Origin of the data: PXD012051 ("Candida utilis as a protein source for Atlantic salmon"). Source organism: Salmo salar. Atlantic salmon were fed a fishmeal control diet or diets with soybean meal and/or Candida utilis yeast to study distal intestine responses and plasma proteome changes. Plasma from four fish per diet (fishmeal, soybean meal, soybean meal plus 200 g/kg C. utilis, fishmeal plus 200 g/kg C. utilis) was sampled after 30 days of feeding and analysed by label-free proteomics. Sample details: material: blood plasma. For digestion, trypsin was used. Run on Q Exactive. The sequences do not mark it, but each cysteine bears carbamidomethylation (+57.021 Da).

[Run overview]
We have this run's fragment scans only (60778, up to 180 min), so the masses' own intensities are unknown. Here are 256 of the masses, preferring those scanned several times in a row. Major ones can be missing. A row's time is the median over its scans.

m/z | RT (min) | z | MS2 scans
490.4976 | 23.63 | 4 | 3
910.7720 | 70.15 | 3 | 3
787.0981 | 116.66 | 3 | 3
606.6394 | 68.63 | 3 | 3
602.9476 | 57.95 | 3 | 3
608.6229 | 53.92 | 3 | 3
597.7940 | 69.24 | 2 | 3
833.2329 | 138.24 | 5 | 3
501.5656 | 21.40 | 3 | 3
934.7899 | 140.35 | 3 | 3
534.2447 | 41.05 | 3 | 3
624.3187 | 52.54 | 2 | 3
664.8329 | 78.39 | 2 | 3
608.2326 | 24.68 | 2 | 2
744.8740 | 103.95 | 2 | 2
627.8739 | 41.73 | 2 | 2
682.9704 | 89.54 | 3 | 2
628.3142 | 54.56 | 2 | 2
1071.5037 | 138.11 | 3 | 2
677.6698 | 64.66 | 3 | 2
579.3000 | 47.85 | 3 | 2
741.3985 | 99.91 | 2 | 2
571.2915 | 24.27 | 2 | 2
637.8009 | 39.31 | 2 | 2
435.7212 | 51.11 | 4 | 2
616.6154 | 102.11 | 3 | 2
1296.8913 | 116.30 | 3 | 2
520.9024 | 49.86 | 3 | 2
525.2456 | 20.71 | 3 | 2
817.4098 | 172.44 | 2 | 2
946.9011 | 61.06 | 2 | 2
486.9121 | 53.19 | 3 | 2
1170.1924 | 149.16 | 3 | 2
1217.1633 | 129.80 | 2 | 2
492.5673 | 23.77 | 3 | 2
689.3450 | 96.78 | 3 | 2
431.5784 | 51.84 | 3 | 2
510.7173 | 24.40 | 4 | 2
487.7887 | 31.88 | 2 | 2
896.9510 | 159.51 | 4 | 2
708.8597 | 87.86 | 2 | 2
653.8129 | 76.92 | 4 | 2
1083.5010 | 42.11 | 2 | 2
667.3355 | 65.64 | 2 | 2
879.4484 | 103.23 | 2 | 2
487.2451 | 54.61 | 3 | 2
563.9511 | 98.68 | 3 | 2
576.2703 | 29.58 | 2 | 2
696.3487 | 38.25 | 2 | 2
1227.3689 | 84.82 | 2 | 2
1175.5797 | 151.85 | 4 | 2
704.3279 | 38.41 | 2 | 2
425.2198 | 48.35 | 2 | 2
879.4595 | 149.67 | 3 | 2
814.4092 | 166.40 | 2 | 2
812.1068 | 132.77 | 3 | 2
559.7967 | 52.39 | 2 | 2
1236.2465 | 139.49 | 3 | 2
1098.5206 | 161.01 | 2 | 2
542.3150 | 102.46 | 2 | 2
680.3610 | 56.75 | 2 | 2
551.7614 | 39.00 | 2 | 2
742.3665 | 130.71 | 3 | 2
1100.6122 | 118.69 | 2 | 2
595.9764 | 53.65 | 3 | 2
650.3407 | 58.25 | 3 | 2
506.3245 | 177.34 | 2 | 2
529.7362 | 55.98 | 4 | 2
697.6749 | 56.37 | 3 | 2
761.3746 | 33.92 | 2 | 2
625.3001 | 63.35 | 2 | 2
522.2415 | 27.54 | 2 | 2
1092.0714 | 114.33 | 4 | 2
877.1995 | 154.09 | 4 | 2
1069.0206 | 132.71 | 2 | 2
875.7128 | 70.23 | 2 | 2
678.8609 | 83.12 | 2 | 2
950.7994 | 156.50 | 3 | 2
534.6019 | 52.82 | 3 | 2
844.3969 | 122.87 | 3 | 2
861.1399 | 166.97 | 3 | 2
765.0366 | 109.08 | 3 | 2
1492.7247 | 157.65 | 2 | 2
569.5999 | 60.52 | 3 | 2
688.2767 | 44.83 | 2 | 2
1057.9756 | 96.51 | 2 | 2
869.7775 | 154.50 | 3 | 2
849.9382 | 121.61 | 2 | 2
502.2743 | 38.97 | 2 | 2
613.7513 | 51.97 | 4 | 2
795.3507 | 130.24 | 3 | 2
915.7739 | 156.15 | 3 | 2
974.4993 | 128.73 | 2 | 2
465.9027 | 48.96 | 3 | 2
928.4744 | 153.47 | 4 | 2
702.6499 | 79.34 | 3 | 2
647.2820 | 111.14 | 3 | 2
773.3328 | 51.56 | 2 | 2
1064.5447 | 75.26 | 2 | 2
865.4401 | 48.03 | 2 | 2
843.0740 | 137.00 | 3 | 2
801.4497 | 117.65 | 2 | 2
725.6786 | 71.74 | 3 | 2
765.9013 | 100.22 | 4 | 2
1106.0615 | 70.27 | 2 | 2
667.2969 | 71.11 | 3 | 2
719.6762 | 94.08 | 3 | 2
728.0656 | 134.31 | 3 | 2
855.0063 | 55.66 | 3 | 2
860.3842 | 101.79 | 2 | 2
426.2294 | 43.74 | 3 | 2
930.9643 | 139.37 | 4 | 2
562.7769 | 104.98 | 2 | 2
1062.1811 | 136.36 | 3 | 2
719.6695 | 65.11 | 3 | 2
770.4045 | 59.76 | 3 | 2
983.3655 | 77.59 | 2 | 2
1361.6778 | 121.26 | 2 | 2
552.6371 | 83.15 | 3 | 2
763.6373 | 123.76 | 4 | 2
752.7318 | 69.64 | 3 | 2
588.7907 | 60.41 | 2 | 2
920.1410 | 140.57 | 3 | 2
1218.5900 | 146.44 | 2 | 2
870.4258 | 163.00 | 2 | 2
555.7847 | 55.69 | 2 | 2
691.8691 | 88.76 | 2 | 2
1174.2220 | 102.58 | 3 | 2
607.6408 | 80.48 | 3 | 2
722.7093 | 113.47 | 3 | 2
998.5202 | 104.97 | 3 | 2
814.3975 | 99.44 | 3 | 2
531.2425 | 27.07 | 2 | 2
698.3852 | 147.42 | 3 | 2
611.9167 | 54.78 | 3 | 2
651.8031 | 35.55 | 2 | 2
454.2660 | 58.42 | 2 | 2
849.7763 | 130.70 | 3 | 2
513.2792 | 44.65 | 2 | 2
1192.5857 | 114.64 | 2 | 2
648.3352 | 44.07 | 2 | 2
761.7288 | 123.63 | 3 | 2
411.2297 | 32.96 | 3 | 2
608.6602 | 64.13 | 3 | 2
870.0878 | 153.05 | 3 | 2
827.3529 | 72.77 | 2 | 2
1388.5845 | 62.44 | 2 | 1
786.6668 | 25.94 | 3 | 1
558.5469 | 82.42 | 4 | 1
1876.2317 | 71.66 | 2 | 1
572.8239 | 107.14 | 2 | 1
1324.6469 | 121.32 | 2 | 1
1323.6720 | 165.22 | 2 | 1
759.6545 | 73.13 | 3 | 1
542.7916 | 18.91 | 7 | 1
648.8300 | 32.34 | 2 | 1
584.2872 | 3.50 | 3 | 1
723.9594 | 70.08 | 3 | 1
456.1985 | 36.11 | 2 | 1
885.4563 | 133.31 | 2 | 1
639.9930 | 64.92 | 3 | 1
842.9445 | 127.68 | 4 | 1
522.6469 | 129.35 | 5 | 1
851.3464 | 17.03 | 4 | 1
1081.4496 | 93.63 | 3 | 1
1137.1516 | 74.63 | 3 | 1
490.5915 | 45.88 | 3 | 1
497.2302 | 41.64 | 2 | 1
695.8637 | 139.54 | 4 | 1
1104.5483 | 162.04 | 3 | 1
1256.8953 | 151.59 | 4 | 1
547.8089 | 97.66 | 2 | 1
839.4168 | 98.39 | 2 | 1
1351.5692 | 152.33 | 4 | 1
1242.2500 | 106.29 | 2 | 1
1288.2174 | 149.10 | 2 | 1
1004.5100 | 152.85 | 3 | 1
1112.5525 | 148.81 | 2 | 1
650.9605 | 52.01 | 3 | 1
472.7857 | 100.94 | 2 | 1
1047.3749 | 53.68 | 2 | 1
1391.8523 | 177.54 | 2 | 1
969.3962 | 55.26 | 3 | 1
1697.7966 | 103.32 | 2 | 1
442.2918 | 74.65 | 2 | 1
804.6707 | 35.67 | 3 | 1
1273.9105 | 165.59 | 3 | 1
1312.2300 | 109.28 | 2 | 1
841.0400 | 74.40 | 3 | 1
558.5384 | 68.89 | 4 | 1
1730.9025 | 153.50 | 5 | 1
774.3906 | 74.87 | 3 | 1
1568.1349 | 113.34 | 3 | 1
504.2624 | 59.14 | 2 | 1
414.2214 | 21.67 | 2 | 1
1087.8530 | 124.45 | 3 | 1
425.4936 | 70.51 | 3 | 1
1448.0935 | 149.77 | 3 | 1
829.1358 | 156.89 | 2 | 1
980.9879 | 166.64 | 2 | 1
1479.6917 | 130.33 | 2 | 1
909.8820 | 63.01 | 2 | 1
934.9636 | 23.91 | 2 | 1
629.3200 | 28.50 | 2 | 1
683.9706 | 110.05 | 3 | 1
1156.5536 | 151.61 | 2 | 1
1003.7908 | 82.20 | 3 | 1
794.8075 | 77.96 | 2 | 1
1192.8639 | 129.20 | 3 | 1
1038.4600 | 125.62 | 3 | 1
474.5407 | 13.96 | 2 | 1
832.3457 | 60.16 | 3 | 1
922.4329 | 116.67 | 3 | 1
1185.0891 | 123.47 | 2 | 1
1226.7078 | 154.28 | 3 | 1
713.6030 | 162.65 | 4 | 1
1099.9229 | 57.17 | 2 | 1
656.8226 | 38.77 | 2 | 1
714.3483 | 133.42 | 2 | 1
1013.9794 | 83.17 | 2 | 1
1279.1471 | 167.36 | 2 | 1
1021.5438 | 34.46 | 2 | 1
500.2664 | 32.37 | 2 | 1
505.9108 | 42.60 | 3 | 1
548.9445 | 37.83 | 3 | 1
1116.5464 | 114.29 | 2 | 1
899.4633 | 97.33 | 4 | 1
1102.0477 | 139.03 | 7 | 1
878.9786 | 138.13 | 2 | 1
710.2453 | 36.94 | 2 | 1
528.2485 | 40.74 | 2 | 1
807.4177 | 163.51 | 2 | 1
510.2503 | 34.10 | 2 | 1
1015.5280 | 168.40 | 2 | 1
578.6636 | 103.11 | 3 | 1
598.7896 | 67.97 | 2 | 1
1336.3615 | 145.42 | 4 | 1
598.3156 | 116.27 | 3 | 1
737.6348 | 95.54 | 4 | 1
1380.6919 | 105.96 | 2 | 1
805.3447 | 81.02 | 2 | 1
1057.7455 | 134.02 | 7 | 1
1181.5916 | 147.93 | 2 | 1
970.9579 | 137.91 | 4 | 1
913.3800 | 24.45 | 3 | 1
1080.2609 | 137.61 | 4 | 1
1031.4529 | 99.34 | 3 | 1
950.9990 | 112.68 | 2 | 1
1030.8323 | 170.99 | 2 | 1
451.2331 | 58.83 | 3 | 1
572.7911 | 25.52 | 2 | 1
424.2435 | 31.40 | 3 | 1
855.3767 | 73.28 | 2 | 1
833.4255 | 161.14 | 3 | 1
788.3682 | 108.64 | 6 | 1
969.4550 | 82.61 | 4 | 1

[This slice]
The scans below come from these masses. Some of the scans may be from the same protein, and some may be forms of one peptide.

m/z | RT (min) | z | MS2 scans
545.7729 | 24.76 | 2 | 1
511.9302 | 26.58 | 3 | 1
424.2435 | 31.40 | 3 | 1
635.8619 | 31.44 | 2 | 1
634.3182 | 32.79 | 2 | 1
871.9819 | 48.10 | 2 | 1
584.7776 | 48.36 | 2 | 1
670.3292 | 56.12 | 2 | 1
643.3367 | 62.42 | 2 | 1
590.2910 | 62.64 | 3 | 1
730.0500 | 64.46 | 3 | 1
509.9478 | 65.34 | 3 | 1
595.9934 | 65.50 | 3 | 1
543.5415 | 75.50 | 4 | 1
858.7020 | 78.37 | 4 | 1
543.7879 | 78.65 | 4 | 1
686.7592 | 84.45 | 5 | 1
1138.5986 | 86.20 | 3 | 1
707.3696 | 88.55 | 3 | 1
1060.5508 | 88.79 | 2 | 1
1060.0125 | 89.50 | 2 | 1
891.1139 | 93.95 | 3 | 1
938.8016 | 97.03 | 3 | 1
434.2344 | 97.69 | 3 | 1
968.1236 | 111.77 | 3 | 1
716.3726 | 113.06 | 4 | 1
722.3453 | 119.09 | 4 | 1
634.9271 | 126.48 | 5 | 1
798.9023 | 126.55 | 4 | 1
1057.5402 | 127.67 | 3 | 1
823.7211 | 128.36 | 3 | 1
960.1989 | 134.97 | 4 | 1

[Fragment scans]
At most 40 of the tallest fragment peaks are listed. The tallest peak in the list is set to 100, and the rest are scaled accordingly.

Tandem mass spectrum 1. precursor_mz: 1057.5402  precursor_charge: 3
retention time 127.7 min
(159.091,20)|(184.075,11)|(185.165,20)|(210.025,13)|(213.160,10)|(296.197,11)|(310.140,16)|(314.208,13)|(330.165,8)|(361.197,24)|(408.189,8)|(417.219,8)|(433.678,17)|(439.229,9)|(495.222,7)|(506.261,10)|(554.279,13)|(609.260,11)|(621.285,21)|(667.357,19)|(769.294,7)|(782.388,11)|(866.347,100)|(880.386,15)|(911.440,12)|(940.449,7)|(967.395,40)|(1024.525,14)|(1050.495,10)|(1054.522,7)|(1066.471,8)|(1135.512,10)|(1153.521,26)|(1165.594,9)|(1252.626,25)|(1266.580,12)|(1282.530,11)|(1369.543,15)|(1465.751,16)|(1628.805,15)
Call: VITLDTNFSPVNQLYNVVELEDIHQNR [90%]
Interpreted peaks:
ion	m/z
y3	417.219
y4	554.279
y5	667.357
y6	782.388
y7	911.440
y8	1024.525
y10	1252.626
y12	1465.751
y13	1628.805
b2	213.160
b3	314.208
b3-H2O	296.197
a2	185.165
TLD internal	330.165
PVNQ internal	439.229
EDIH internal	495.222

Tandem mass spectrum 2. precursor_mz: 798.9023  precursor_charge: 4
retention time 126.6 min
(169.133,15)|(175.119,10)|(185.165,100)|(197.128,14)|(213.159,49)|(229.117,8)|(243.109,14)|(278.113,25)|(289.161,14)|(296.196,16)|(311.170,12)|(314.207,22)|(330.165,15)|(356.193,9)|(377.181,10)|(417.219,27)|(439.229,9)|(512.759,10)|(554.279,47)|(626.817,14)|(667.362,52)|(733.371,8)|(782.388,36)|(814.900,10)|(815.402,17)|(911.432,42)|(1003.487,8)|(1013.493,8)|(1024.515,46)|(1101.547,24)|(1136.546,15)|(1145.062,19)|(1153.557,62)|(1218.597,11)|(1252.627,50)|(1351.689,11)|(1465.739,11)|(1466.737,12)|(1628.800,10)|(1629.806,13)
Call: no reliable match

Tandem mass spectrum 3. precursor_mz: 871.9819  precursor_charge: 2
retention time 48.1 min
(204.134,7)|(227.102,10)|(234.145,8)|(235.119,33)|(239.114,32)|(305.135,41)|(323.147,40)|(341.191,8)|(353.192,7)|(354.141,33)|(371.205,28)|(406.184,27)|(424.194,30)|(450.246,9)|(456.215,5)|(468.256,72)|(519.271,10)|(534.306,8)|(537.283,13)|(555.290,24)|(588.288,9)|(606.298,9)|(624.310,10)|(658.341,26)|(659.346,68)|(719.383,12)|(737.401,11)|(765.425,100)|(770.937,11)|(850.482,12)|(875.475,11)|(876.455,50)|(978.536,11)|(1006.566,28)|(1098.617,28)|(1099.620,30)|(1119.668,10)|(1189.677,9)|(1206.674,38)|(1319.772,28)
Call: GQHTLSLIQPISPHSK [99%]
Interpreted peaks:
ion	m/z
y2	234.145
y3	371.205
y4	468.256
y5	555.290
y7	765.425
y9	1006.566
y10	1119.668
y11	1206.674
y12	1319.772
b3	323.147
b4	424.194
b5	537.283
b6	624.310
b7	737.401
b8	850.482
b9	978.536
y3-H2O	353.192
y4-H2O	450.246
y8-H2O	875.475
y8-NH3	876.455
y14-NH3²⁺	770.937
b3-H2O	305.135
b4-H2O	406.184
b5-H2O	519.271
b6-H2O	606.298
b7-H2O	719.383
PH internal	235.119
HT internal	239.114

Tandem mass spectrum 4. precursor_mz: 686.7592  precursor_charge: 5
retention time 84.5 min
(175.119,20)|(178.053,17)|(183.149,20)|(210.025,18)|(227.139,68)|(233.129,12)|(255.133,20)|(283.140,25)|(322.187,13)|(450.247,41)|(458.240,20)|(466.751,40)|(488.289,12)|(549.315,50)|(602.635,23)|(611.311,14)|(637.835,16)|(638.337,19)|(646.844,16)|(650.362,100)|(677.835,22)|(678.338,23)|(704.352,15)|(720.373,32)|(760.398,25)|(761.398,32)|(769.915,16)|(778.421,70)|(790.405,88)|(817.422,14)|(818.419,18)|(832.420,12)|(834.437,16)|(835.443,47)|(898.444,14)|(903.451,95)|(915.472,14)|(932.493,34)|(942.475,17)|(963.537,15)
Call: KVM(ox)IKPYSPMTFVQTDKPIYNPGQTVQFR [90%]
Interpreted peaks:
ion	m/z
y1	175.119
y2	322.187
y3	450.247
y4	549.315
y5	650.362
y6	778.421
y7	835.443
y8	932.493
y8²⁺	466.751
b4	488.289
b8	963.537
b11²⁺	646.844
b12²⁺	720.373
b13²⁺	769.915
y6-NH3	761.398
y7-NH3	818.419
y8-NH3	915.472
y8-NH3²⁺	458.240
b11-H2O²⁺	637.835
PGQ internal	283.140
PGQTVQ internal	611.311
b11-H2O²⁺ isotope	638.337

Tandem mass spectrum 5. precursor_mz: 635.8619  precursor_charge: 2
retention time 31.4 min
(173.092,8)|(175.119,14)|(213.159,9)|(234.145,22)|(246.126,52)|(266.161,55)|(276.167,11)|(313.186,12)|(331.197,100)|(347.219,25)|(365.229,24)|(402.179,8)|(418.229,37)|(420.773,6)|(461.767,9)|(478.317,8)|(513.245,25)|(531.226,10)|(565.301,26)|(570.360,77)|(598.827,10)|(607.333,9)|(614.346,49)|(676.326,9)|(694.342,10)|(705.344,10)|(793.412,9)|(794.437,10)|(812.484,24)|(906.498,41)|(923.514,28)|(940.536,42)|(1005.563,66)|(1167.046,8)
Call: HKVLVEFSPSK [99%]
Interpreted peaks:
ion	m/z
y2	234.145
y3	331.197
y4	418.229
y5	565.301
y6	694.342
y7	793.412
y8	906.498
y9	1005.563
b2	266.161
b3	365.229
b4	478.317
b8	940.536
y3-H2O	313.186
y6-H2O	676.326
b3-H2O	347.219
b8-NH3	923.514
b8-H2O²⁺	461.767
VL internal	213.159

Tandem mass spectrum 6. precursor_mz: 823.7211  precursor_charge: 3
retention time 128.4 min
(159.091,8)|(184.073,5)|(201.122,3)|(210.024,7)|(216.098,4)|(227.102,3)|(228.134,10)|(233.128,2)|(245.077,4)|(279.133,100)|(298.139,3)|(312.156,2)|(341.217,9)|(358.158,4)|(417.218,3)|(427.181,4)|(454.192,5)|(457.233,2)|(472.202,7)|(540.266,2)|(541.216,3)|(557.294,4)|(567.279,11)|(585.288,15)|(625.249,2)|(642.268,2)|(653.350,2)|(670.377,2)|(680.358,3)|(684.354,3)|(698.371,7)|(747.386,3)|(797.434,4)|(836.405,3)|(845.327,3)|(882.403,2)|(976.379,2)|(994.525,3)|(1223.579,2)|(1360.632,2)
Call: EDINLIVSNTPEAENTGYMVPY [90%]
Interpreted peaks:
ion	m/z
y2	279.133
b2	245.077
b3	358.158
b4	472.202
b5	585.288
b6	698.371
b7	797.434
b4-H2O	454.192
b5-H2O	567.279
b6-H2O	680.358
a5	557.294
a6	670.377
NT internal	216.098
PE internal	227.102
IN internal	228.134
PEA internal	298.139
INL internal	341.217
PEAE internal	427.181
PEAENT internal	642.268

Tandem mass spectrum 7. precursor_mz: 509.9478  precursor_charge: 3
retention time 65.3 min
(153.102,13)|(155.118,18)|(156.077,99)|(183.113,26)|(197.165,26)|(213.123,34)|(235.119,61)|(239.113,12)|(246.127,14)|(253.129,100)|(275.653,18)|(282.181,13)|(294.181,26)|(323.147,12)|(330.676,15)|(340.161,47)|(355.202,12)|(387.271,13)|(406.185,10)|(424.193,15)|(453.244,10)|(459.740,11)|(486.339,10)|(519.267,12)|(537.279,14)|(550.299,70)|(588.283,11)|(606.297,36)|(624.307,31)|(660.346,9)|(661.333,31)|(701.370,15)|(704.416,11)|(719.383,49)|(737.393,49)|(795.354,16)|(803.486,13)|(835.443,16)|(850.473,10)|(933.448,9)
Against scan 3, this peptide measures about 215.13 Da lighter. Shared peaks include scan 3's b3, b4, b5, b6, b7 and b8. Moved by the same mass: that scan's y3 to 156.077 (y1 here), y4 to 253.129 (y2 here), y5 to 340.161 (y3 here), y7 to 550.299 (y5 here).
Call: GQHTLSLIQPISPH [99%]
Interpreted peaks:
ion	m/z
y1	156.077
y2	253.129
y3	340.161
y4	453.244
y5	550.299
y5²⁺	275.653
b3	323.147
b4	424.193
b5	537.279
b6	624.307
b7	737.393
b8	850.473
y2-H2O	235.119
y6-H2O	660.346
y6-NH3	661.333
y6-H2O²⁺	330.676
b4-H2O	406.185
b5-H2O	519.267
b6-H2O	606.297
b7-H2O	719.383
HT internal	239.113

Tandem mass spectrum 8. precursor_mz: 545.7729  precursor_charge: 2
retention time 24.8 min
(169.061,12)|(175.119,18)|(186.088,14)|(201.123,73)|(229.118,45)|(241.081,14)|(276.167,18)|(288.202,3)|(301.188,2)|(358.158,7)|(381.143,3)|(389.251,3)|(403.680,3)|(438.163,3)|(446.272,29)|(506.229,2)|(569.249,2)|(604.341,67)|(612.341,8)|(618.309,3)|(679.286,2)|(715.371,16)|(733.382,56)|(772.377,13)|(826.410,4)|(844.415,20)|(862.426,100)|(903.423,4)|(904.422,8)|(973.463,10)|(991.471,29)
Call: VEEEGTGITR [99%]
Interpreted peaks:
ion	m/z
y1	175.119
y2	276.167
y3	389.251
y4	446.272
y6	604.341
y7	733.382
y8	862.426
y9	991.471
b2	229.118
b3	358.158
y7-H2O	715.371
y8-H2O	844.415
y9-H2O	973.463
a2	201.123

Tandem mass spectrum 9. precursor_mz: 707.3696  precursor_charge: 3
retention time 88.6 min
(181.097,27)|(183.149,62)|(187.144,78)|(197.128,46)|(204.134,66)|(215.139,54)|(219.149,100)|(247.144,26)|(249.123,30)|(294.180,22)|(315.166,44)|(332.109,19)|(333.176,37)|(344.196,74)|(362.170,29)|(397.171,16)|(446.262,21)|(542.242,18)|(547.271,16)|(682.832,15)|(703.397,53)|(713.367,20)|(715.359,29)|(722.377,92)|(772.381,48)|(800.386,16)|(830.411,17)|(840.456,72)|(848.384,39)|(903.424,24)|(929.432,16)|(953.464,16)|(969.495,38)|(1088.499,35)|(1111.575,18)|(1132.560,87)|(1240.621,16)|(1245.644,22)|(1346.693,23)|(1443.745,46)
Call: LTFVDTPTIYEHGSIIEGK [99%]
Interpreted peaks:
ion	m/z
y2	204.134
y3	333.176
y4	446.262
y7	703.397
y8	840.456
y9	969.495
y10	1132.560
y11	1245.644
y12	1346.693
y13	1443.745
y13²⁺	722.377
y15²⁺	830.411
b2	215.139
y3-H2O	315.166
y13-H2O²⁺	713.367
b2-H2O	197.128
b3-H2O	344.196
a2	187.144
FV-CO internal	219.149
FV internal	247.144
TF internal	249.123
FVD internal	362.170

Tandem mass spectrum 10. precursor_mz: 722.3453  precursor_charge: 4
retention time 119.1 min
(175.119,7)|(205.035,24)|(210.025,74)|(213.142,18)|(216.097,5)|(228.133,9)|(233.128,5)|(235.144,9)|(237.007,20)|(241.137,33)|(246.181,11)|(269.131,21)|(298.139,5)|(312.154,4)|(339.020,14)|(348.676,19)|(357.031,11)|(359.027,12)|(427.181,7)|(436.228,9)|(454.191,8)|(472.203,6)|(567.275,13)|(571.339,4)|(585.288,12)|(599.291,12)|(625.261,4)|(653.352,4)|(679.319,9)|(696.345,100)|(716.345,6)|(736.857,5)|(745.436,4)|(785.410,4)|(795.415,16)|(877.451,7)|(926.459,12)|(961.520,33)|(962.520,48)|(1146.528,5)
Relative to scan 6, this peptide measures about 417.21 Da heavier. The peaks in common include that scan's b4 and b5. Moved by the same mass: that scan's y2 to 696.345 (y5 here).
Call: EDINLIVSNTPEAENTGYMVPYFNR [90%]
Interpreted peaks:
ion	m/z
y1	175.119
y3	436.228
y4	599.291
y5	696.345
y5²⁺	348.676
y6	795.415
y7	926.459
y9	1146.528
b4	472.203
b5	585.288
y5-NH3	679.319
b4-H2O	454.191
b5-H2O	567.275
PEA internal	298.139
PEAE internal	427.181

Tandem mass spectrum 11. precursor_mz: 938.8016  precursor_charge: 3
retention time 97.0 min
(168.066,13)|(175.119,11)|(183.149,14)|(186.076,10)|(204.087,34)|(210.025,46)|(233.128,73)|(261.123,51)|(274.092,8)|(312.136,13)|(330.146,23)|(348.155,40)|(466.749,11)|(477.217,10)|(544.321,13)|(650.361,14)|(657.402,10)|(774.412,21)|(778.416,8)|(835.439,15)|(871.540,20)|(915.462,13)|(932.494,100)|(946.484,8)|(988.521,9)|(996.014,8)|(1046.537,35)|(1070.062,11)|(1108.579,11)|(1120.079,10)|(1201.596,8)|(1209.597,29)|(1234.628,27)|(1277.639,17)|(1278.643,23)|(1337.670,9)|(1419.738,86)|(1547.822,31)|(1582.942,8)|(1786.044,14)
Against scan 4, the neutral mass is about 615.38 Da lighter. Recurring here: that scan's y1, y5, y6, y7, y8 and y8²⁺. Shifted by that mass: that scan's b8 to 348.155 (b3 here).
Call: PYSPMTFVQTDKPIYNPGQTVQFR [99%]
Interpreted peaks:
ion	m/z
y1	175.119
y5	650.361
y6	778.416
y7	835.439
y8	932.494
y8²⁺	466.749
y9	1046.537
y10	1209.597
y12	1419.738
y13	1547.822
y13²⁺	774.412
y16²⁺	946.484
y17²⁺	996.014
y19²⁺	1120.079
y22²⁺	1277.639
b2	261.123
b3	348.155
y8-NH3	915.462
b3-H2O	330.146
a2	233.128
PMTF internal	477.217

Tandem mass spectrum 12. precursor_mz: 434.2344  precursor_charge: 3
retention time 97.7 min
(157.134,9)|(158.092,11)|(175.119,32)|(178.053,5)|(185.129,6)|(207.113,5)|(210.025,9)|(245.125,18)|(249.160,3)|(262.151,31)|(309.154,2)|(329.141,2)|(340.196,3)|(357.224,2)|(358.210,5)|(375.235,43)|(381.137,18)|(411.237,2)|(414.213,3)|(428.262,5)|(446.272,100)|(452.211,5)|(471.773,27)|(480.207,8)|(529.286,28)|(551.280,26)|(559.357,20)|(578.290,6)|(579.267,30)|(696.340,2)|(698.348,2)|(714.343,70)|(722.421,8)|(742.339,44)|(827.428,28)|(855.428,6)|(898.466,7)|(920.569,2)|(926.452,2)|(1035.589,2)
Call: GSVDVVYLALSR plus a sodium ion in place of a proton (+21.982 Da), site not determined [90%]
Interpreted peaks:
ion	m/z
y1	175.119
y2	262.151
y3	375.235
y4	446.272
y5	559.357
y6	722.421
y9²⁺	529.286
b4	381.137
b5	480.207
b7	742.339
b8	855.428
b9	926.452
y1-NH3	158.092
y2-NH3	245.125
y3-H2O	357.224
y3-NH3	358.210
y4-H2O	428.262
a5	452.211
a7	714.343
a8	827.428
a9	898.466
LA-CO internal	157.134
LA internal	185.129

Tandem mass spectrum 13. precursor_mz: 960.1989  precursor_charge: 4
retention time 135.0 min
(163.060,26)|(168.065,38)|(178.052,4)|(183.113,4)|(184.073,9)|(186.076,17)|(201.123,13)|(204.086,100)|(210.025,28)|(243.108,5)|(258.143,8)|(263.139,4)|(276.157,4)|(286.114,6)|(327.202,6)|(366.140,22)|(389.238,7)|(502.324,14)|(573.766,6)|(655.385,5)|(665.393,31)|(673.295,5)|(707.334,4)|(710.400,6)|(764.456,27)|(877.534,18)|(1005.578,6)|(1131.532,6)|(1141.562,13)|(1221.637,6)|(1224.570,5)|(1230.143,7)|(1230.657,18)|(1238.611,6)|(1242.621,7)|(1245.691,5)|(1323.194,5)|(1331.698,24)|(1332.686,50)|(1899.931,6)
Call: INVVHFN(HexNAc2Hex6)NTPISDMLVYLLEK [90%]
Interpreted peaks:
ion	m/z
y2	276.157
y3	389.238
y4	502.324
y5	665.393
y6	764.456
y7	877.534
b3	327.202
b6	710.400
y2-H2O	258.143
HexNAc-2H2O oxonium	168.065
HexNAc-H2O oxonium	186.076
HexNAc oxonium	204.086
HexHexNAc oxonium	366.140
Y0²⁺	1230.143
Y1²⁺	1331.698
IS-H2O internal	183.113
IS internal	201.123
VY internal	263.139

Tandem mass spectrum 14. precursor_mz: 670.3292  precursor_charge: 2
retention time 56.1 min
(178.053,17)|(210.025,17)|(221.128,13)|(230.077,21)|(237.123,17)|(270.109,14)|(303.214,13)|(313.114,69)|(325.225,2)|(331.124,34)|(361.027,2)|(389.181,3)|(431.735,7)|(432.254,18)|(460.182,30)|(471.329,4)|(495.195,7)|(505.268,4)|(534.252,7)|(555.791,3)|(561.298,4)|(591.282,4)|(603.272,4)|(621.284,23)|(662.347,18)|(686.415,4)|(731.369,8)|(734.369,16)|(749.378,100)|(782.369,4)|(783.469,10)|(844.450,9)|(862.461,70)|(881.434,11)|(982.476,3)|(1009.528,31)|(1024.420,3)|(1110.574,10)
Call: (carb)-GETFLSTEERK [85%]; anything else [15%]
Interpreted peaks:
ion	m/z
y2	303.214
y3	432.254
y4	561.298
y5	662.347
y6	749.378
y7	862.461
y7²⁺	431.735
y8	1009.528
y8²⁺	505.268
y9	1110.574
y9²⁺	555.791
b2	230.077
b3	331.124
b5	591.282
y6-H2O	731.369
y7-H2O	844.450
b3-H2O	313.114
b4-H2O	460.182

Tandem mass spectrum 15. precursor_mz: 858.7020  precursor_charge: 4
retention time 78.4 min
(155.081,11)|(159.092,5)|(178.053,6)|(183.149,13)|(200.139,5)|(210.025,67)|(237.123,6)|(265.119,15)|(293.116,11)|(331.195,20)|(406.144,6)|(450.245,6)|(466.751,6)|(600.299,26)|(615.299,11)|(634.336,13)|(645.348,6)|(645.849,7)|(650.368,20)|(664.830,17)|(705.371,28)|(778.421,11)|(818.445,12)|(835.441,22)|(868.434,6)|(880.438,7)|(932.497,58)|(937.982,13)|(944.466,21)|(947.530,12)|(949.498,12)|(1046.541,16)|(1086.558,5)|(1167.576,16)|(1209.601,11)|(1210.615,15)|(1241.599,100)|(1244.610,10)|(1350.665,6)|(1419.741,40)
Call: KVMIKPYSPM(ox)TFVQTDKPIYNPGQTVQFR at M+2 [70%]; KVM(ox)IKPYSPMTFVQTDKPIYNPGQTVQFR at M+2 [15%]; anything else [15%]
Interpreted peaks for the first candidate:
ion	m/z
y3	450.245
y5	650.368
y6	778.421
y7	835.441
y8	932.497
y8²⁺	466.751
y9	1046.541
y10	1209.601
y12	1419.741
b8	947.530
y16-NH3²⁺	937.982
y10 isotope	1210.615

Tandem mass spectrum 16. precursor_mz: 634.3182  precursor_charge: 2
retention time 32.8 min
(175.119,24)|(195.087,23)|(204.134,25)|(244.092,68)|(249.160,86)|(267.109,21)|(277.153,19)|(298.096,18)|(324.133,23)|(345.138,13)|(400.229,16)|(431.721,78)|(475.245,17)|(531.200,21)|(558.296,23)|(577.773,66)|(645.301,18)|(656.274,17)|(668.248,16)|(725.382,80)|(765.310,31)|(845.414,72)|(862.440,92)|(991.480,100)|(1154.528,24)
Call: IYEHGSIIEGK with a sodium ion in place of a proton (+21.982 Da); the site is not settled [90%]
Interpreted peaks:
ion	m/z
y2	204.134
y7	725.382
y8	862.440
y8²⁺	431.721
y9	991.480
y10	1154.528
y10²⁺	577.773
b2	277.153
y8-NH3	845.414
a2	249.160
HG internal	195.087
EH internal	267.109

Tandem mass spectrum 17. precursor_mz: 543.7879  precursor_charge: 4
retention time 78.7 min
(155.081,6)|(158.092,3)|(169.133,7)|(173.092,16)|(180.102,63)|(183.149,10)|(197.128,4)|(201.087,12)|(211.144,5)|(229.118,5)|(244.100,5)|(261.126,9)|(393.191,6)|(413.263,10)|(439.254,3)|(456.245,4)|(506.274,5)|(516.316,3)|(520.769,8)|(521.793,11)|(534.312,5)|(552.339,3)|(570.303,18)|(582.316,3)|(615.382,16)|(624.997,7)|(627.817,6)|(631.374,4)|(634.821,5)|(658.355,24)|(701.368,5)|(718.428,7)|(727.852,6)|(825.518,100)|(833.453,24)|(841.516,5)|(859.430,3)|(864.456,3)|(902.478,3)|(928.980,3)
Call: AEVELCRPLRN(deam)DVLISMR [60%]; AEVELCRPLR(cit)NDVLISMR [20%]; anything else [20%]
Interpreted peaks for the first candidate:
ion	m/z
y3	393.191
y4	506.274
y6	718.428
y7	833.453
y15³⁺	624.997
b2	201.087
b12²⁺	727.852
y1-NH3	158.092
a2	173.092

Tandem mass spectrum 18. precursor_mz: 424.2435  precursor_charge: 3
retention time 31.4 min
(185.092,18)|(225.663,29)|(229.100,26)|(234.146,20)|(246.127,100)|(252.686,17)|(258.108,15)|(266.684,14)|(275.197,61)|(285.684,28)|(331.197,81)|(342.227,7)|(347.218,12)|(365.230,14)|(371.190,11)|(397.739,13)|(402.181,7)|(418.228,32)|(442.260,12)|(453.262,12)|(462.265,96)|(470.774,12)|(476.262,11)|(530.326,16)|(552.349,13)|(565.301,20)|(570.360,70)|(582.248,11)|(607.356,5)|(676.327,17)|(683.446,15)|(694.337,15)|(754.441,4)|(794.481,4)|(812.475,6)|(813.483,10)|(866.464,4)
Same neutral mass as scan 5, at another charge and at about the same time. Recurring here: that scan's b3, y2, y3, y4, y5 and y6.
Call: HKVLVEFSPSK [99%]
Interpreted peaks:
ion	m/z
y2	234.146
y3	331.197
y4	418.228
y5	565.301
y6	694.337
b3	365.230
b8²⁺	470.774
y6-H2O	676.327
b3-H2O	347.218

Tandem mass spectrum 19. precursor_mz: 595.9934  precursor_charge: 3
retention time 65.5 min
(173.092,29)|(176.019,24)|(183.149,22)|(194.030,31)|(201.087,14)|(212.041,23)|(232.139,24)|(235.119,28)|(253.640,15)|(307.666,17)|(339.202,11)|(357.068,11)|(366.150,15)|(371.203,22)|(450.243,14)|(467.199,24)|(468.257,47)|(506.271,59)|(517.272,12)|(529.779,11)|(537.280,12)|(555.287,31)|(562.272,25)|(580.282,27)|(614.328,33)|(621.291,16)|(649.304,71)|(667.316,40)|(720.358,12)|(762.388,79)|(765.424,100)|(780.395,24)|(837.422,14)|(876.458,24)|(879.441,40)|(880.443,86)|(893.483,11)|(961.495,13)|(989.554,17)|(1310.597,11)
Against scan 3, the neutral mass is about 43.01 Da heavier. Recurring here: that scan's y3, y4, y5 and y7. Moved by the same mass: scan 3's b3 to 366.150, b4 to 467.199, b5 to 580.282, b6 to 667.316, b7 to 780.395.
Call: (carb)-GQHTLSLIQPISPHSK [90%]
Interpreted peaks:
ion	m/z
y3	371.203
y4	468.257
y5	555.287
y7	765.424
b3	366.150
b4	467.199
b5	580.282
b6	667.316
b7	780.395
b8	893.483
y4-H2O	450.243
y5-H2O	537.280
b5-H2O	562.272
b6-H2O	649.304
b7-H2O	762.388
b8-NH3	876.458
PH internal	235.119
IQP internal	339.202

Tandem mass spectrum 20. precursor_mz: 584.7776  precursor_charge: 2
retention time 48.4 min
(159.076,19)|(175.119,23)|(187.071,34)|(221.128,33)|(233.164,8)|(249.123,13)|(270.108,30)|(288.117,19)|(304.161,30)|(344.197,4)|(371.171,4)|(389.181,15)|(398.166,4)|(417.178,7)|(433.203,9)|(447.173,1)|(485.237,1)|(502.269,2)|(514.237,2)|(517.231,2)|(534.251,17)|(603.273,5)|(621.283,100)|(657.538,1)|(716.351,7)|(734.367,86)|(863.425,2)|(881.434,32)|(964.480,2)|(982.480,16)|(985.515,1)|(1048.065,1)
Call: GETFLSTEER [99%]
Interpreted peaks:
ion	m/z
y1	175.119
y2	304.161
y3	433.203
y4	534.251
y5	621.283
y6	734.367
y7	881.434
y8	982.480
b2	187.071
b3	288.117
y5-H2O	603.273
y6-H2O	716.351
y7-H2O	863.425
y8-H2O	964.480
b3-H2O	270.108
b4-H2O	417.178
a2	159.076
TF-CO internal	221.128
TF internal	249.123
STEE internal	447.173

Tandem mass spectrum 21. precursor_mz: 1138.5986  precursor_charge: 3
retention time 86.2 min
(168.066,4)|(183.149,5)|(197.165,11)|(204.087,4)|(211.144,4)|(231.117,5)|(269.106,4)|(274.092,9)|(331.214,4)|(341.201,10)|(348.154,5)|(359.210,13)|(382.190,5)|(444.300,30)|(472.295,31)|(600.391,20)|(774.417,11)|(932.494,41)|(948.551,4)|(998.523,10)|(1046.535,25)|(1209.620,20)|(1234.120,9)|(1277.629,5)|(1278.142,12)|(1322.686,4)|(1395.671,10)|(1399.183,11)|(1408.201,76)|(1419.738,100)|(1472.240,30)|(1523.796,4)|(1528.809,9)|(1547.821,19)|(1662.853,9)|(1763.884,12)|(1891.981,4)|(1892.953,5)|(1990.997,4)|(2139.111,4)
Compared with scan 11, the neutral mass is about 599.39 Da heavier. The peaks in common include that scan's y8, y9, y12, y13, y13²⁺ and y22²⁺.
Call: KVMIKPYSPMTFVQTDKPIYNPGQTVQFR [99%]
Interpreted peaks:
ion	m/z
y8	932.494
y9	1046.535
y11	1322.686
y12	1419.738
y13	1547.821
y13²⁺	774.417
y14	1662.853
y15	1763.884
y16	1891.981
y21²⁺	1234.120
y22²⁺	1277.629
b3	359.210
b4	472.295
b5	600.391
y24-NH3²⁺	1399.183
b2-NH3	211.144
b3-H2O	341.201
a3	331.214
a4	444.300
VM internal	231.117
PYS internal	348.154
y22²⁺ isotope	1278.142

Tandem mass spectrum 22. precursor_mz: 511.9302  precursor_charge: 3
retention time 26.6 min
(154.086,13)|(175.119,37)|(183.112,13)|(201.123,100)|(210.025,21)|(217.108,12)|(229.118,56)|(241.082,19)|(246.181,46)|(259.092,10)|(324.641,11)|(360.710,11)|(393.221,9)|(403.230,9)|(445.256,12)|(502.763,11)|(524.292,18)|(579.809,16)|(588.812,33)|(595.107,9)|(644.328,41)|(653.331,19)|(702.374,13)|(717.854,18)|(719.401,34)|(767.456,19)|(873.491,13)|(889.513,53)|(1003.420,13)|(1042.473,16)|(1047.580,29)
Compared with scan 8, the neutral mass is about 443.24 Da heavier. Recurring here: that scan's b2. Shifted by that mass: scan 8's y2 to 719.401 (y6 here), y4 to 889.513 (y8 here), y6 to 1047.580 (y10 here).
Call: VEEEGTGITRSEVK [99%]
Interpreted peaks:
ion	m/z
y2	246.181
y6	719.401
y8	889.513
y8²⁺	445.256
y10	1047.580
y10²⁺	524.292
y11²⁺	588.812
y12²⁺	653.331
y13²⁺	717.854
b2	229.118
y6-NH3	702.374
y11-H2O²⁺	579.809
y12-H2O²⁺	644.328
a2	201.123
EE-H2O internal	241.082
EE internal	259.092

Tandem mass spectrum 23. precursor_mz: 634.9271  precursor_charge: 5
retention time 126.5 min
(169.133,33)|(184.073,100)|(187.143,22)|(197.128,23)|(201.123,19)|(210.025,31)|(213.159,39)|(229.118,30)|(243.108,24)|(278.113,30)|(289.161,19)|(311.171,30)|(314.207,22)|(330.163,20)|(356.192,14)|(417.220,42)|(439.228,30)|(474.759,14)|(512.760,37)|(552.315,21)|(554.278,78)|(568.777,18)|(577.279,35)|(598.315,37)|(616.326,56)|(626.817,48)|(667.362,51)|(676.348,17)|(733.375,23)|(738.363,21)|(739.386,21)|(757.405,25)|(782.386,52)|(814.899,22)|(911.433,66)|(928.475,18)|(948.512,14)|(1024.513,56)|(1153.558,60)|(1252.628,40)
The same neutral mass as scan 1, at another charge. Recurring here: that scan's b3, y3, y4, y5, y6, y7, y8 and y10.
Call: VITLDTNFSPVNQLYNVVELEDIHQNR [99%]
Interpreted peaks:
ion	m/z
y2	289.161
y3	417.220
y4	554.278
y5	667.362
y6	782.386
y7	911.433
y8	1024.513
y8²⁺	512.760
y9	1153.558
y9²⁺	577.279
y10	1252.628
y10²⁺	626.817
y11²⁺	676.348
y12²⁺	733.375
y13²⁺	814.899
b2	213.159
b3	314.207
b7	757.405
PV-CO internal	169.133
PV internal	197.128
LD-CO internal	201.123
LD internal	229.118
NQ internal	243.108
YN internal	278.113
PVN internal	311.171
TLD internal	330.163
NQL internal	356.192
PVNQ internal	439.228
PVNQL internal	552.315

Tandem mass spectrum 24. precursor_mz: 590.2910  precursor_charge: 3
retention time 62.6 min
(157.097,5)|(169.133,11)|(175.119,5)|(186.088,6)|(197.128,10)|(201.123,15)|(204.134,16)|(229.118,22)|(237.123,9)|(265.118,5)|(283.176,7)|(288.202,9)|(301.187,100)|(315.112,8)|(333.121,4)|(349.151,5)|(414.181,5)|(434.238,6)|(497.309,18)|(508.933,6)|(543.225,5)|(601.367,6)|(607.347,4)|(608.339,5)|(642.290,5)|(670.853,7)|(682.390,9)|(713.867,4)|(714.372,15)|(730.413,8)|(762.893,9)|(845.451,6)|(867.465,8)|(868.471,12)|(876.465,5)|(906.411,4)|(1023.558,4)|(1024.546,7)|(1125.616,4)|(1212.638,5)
Call: VEVCATYTYGQPVPGK [90%]
Interpreted peaks:
ion	m/z
y2	204.134
y3	301.187
y5	497.309
y7	682.390
y8	845.451
b2	229.118
y3-H2O	283.176
y6-NH3	608.339
b6-H2O	642.290
a2	201.123
PV-CO internal	169.133
GQ internal	186.088
PV internal	197.128
TY-CO internal	237.123
TY internal	265.118
CAT-H2O internal	315.112
CAT internal	333.121
YGQ internal	349.151

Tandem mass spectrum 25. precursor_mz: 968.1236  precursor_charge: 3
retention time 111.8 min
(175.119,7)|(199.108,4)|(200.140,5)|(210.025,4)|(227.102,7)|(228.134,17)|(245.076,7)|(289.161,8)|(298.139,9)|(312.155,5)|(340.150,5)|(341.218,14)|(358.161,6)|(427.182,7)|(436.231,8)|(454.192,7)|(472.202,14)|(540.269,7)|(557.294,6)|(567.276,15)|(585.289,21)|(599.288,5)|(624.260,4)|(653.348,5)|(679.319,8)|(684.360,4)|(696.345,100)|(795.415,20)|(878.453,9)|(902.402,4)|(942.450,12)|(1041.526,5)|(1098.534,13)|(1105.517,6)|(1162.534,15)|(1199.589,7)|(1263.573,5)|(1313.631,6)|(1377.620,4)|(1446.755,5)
Relative to scan 10, this peptide measures about 16.00 Da heavier. Recurring here: scan 10's b4, b5, y1, y3, y4, y5 and y6. Moved by the same mass: that scan's y7 to 942.450, y9 to 1162.534.
Call: EDINLIVSNTPEAENTGYM(ox)VPYFNR [99%]
Interpreted peaks:
ion	m/z
y1	175.119
y2	289.161
y3	436.231
y4	599.288
y5	696.345
y6	795.415
y7	942.450
y8	1105.517
y9	1162.534
y10	1263.573
y11	1377.620
y15²⁺	902.402
b2	245.076
b3	358.161
b4	472.202
b5	585.289
y5-NH3	679.319
y7-CH4SO	878.453
y9-CH4SO	1098.534
y10-CH4SO	1199.589
y11-CH4SO	1313.631
b3-H2O	340.150
b4-H2O	454.192
b5-H2O	567.276
a5	557.294
TP internal	199.108
IN-CO internal	200.140
PE internal	227.102
IN internal	228.134
PEA internal	298.139
INL internal	341.218
PEAE internal	427.182

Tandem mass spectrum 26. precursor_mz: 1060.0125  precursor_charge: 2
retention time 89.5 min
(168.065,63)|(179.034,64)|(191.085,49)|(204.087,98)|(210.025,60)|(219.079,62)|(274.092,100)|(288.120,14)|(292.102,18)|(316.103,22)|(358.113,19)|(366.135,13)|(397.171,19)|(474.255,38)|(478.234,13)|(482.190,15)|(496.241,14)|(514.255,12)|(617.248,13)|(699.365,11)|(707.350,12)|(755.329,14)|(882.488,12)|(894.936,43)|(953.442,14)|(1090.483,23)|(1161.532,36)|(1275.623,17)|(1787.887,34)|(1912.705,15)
Call: SMLPSETVIAHSMNFPTEK [90%]
Interpreted peaks:
ion	m/z
y4	474.255
y8	953.442
y9	1090.483
y10	1161.532
y16	1787.887
b2	219.079
a2	191.085

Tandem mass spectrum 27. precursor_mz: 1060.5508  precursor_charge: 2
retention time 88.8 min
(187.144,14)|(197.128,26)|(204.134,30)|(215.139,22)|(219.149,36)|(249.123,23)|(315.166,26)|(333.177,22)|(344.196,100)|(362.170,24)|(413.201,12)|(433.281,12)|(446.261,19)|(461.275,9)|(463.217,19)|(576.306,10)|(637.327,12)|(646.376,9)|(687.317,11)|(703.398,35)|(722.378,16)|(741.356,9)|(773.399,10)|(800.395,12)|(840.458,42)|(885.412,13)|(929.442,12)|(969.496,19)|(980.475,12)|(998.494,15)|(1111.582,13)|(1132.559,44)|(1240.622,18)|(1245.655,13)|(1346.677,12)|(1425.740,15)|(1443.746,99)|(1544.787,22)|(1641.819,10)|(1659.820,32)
Same neutral mass as scan 9, in a different charge state and at about the same time. Shared peaks include scan 9's y4, y7, y8, y9, y10, y11, y13 and y13²⁺.
Call: LTFVDTPTIYEHGSIIEGK [99%]
Interpreted peaks:
ion	m/z
y2	204.134
y3	333.177
y4	446.261
y6	646.376
y7	703.398
y8	840.458
y9	969.496
y10	1132.559
y11	1245.655
y13	1443.746
y13²⁺	722.378
y14	1544.787
y15	1659.820
b2	215.139
b4	461.275
b5	576.306
y3-H2O	315.166
y13-H2O	1425.740
y15-H2O	1641.819
b2-H2O	197.128
b3-H2O	344.196
a2	187.144
a4	433.281
TF internal	249.123
FVD internal	362.170
VDTP internal	413.201
TFVD internal	463.217
PTIYEH internal	741.356

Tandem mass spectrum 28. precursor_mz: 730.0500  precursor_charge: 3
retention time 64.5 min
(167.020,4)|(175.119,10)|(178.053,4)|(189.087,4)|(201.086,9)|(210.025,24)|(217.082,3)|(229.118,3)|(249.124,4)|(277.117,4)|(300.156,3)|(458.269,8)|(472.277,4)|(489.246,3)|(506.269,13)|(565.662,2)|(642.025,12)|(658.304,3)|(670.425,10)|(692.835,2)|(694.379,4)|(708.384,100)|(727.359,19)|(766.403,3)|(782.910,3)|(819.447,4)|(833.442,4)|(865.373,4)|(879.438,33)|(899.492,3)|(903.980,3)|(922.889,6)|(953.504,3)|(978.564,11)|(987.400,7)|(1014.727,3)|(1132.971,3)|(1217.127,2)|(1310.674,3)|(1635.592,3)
Call: AEVELCRPLRNDVLISM(ox)R at M+1 [75%]; anything else [25%]
Interpreted peaks:
ion	m/z
y1	175.119
b2	201.086
b3	300.156
b12²⁺	727.359
b14²⁺	833.442
y4-CH4SO	458.269
y6-CH4SO	670.425
y8-CH4SO	899.492
precursor-CH4SO³⁺	708.384

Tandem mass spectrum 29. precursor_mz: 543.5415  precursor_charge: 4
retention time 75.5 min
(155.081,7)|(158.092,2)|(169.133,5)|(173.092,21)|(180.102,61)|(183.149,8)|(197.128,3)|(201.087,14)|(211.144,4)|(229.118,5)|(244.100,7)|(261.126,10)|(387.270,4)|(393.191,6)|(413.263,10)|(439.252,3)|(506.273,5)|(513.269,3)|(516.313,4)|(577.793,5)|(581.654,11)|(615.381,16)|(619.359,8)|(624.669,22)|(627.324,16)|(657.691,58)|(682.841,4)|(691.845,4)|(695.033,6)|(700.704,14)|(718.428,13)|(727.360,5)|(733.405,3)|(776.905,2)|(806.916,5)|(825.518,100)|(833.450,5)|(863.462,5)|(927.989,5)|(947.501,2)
Call: AEVELCRPLRNDVLISMR [99%]
Interpreted peaks:
ion	m/z
y3	393.191
y4	506.273
y5	619.359
y6	718.428
y7	833.450
y8	947.501
y14³⁺	581.654
y15³⁺	624.669
y16³⁺	657.691
y17³⁺	700.704
b2	201.087
b12²⁺	727.360
b13²⁺	776.905
y1-NH3	158.092
y13-NH3²⁺	806.916
y14-NH3²⁺	863.462
y15-NH3²⁺	927.989
a2	173.092
PL-CO internal	183.149
PL internal	211.144
EV internal	229.118
Apparently also in the isolation window: LM(ox)PIVEIVR, charge 2, m/z 543.32; its peaks: b2 261.126, y3 387.270, y4 516.313, y5 615.381, y7 825.518

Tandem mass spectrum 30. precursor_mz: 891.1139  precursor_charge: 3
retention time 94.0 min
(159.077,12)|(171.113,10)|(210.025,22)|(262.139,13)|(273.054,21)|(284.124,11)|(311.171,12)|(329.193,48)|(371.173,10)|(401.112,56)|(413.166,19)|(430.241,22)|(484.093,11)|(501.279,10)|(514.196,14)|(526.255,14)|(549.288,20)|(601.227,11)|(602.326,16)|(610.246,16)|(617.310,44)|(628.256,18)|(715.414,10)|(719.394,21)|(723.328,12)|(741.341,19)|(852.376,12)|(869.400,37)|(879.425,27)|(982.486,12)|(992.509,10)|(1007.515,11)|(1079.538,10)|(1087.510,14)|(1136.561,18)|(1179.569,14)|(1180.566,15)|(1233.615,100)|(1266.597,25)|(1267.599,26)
Call: AVPGEENTLQLSAQPGSLCGLSTVDK [90%]
Interpreted peaks:
ion	m/z
y2	262.139
y5	549.288
y7	719.394
y8	879.425
y9	992.509
y10	1079.538
y11	1136.561
y12	1233.615
y12²⁺	617.310
b2	171.113
PGE internal	284.124
PGEE internal	413.166
PGEENT internal	628.256

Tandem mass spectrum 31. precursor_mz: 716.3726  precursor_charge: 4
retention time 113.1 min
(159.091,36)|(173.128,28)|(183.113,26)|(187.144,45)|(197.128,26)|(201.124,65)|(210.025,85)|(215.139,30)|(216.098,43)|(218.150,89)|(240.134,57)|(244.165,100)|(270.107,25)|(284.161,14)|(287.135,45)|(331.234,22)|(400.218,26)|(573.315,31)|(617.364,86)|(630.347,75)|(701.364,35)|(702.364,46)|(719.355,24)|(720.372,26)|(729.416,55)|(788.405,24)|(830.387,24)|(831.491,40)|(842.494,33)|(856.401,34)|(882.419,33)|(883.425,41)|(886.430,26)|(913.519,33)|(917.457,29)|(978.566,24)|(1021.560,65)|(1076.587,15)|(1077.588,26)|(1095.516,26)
Call: MEKPLACGEEVSITIQYAIVGETVPK [90%]
Interpreted peaks:
ion	m/z
y2	244.165
y5	573.315
y6	630.347
y7	729.416
y8	842.494
y9	913.519
y10	1076.587
b7	830.387

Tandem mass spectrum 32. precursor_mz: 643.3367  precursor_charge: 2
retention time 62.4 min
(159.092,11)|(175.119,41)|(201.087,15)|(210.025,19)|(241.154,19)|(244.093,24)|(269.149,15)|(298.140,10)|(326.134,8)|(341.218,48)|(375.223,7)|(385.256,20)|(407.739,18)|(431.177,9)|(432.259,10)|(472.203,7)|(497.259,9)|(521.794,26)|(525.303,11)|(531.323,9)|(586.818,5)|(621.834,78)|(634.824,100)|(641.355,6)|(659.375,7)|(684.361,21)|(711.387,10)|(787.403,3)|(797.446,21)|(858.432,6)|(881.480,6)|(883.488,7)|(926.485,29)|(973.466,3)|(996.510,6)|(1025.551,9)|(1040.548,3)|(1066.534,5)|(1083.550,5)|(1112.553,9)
Call: (carb)-AEVELCRPLR [40%]; anything else [60%]
Interpreted peaks:
ion	m/z
y1	175.119
y3	385.256
y6²⁺	407.739
y8²⁺	521.794
b2	244.093
b4	472.203
y5-NH3	684.361
y6-NH3	797.446
y7-NH3	926.485
y8-NH3	1025.551
precursor-NH3²⁺	634.824

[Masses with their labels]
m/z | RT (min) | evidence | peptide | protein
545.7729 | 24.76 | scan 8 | VEEEGTGITR | Alpha-2-macroglobulin isoform X2 (A0ABM3FAW6)
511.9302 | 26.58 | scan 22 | VEEEGTGITRSEVK | Alpha-2-macroglobulin isoform X2 (A0ABM3FAW6)
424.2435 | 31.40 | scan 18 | HKVLVEFSPSK | Alpha-2-macroglobulin isoform X2 (A0ABM3FAW6)
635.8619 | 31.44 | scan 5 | HKVLVEFSPSK | Alpha-2-macroglobulin isoform X2 (A0ABM3FAW6)
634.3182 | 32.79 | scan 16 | IYEHGSIIEGK, carrying a sodium ion in place of a proton (+21.982 Da) at an undetermined site | Alpha-2-macroglobulin isoform X2 (A0ABM3FAW6)
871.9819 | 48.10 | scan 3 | GQHTLSLIQPISPHSK | Alpha-2-macroglobulin isoform X2 (A0ABM3FAW6)
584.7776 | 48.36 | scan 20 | GETFLSTEER | Alpha-2-macroglobulin isoform X2 (A0ABM3FAW6)
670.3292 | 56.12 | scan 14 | (carb)-GETFLSTEERK | Alpha-2-macroglobulin isoform X2 (A0ABM3FAW6)
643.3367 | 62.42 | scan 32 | (carb)-AEVELCRPLR (only a guess) | Alpha-2-macroglobulin isoform X2 (A0ABM3FAW6), if the peptide is right
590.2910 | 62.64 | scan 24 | VEVCATYTYGQPVPGK | Alpha-2-macroglobulin isoform X2 (A0ABM3FAW6)
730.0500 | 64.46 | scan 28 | AEVELCRPLRNDVLISM(ox)R at M+1 (uncertain) | Alpha-2-macroglobulin isoform X2 (A0ABM3FAW6), if the peptide is right
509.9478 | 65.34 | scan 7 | GQHTLSLIQPISPH | Alpha-2-macroglobulin isoform X2 (A0ABM3FAW6)
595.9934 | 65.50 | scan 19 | (carb)-GQHTLSLIQPISPHSK | Alpha-2-macroglobulin isoform X2 (A0ABM3FAW6)
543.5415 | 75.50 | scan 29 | AEVELCRPLRNDVLISMR | Alpha-2-macroglobulin isoform X2 (A0ABM3FAW6)
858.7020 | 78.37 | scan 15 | KVMIKPYSPM(ox)TFVQTDKPIYNPGQTVQFR at M+2 (site uncertain) | Alpha-2-macroglobulin isoform X2 (A0ABM3FAW6)
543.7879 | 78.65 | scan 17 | AEVELCRPLRN(deam)DVLISMR (uncertain) | Alpha-2-macroglobulin isoform X2 (A0ABM3FAW6), if the peptide is right
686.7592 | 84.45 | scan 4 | KVM(ox)IKPYSPMTFVQTDKPIYNPGQTVQFR | Alpha-2-macroglobulin isoform X2 (A0ABM3FAW6)
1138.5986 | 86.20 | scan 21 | KVMIKPYSPMTFVQTDKPIYNPGQTVQFR | Alpha-2-macroglobulin isoform X2 (A0ABM3FAW6)
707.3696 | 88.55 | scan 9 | LTFVDTPTIYEHGSIIEGK | Alpha-2-macroglobulin isoform X2 (A0ABM3FAW6)
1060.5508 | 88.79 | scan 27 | LTFVDTPTIYEHGSIIEGK | Alpha-2-macroglobulin isoform X2 (A0ABM3FAW6)
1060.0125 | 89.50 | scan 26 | SMLPSETVIAHSMNFPTEK | Alpha-2-macroglobulin isoform X2 (A0ABM3FAW6)
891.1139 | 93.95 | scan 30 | AVPGEENTLQLSAQPGSLCGLSTVDK | Alpha-2-macroglobulin isoform X2 (A0ABM3FAW6)
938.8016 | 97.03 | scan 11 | PYSPMTFVQTDKPIYNPGQTVQFR | Alpha-2-macroglobulin isoform X2 (A0ABM3FAW6)
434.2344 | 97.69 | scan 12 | GSVDVVYLALSR with a sodium ion in place of a proton (+21.982 Da) (unlocalised) | Alpha-2-macroglobulin isoform X2 (A0ABM3FAW6)
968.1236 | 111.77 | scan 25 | EDINLIVSNTPEAENTGYM(ox)VPYFNR | Alpha-2-macroglobulin isoform X2 (A0ABM3FAW6)
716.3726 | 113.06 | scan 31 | MEKPLACGEEVSITIQYAIVGETVPK | Alpha-2-macroglobulin isoform X2 (A0ABM3FAW6)
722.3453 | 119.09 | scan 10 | EDINLIVSNTPEAENTGYMVPYFNR | Alpha-2-macroglobulin isoform X2 (A0ABM3FAW6)
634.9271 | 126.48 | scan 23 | VITLDTNFSPVNQLYNVVELEDIHQNR | Alpha-2-macroglobulin isoform X2 (A0ABM3FAW6)
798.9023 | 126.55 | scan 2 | unknown | -
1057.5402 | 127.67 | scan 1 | VITLDTNFSPVNQLYNVVELEDIHQNR | Alpha-2-macroglobulin isoform X2 (A0ABM3FAW6)
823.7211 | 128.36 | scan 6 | EDINLIVSNTPEAENTGYMVPY | Alpha-2-macroglobulin isoform X2 (A0ABM3FAW6)
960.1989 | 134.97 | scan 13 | INVVHFN(HexNAc2Hex6)NTPISDMLVYLLEK | Alpha-2-macroglobulin isoform X2 (A0ABM3FAW6)

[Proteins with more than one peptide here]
- Scans 1, 3, 4, 5, 6, 7, 8, 9, 10, 11, 12, 13, 14, 15, 16, 18, 19, 20, 21, 22, 23, 24, 25, 26, 27, 29, 30 and 31: 21 peptides of Alpha-2-macroglobulin isoform X2 (LOC106612536, A0ABM3FAW6). These scans cover residues 107-172, 245-278, 335-348, 359-398, 429-469, 479-516, 560-578 and 582-618 of its 1463 residues. Scans 17, 28 and 32 may belong here too.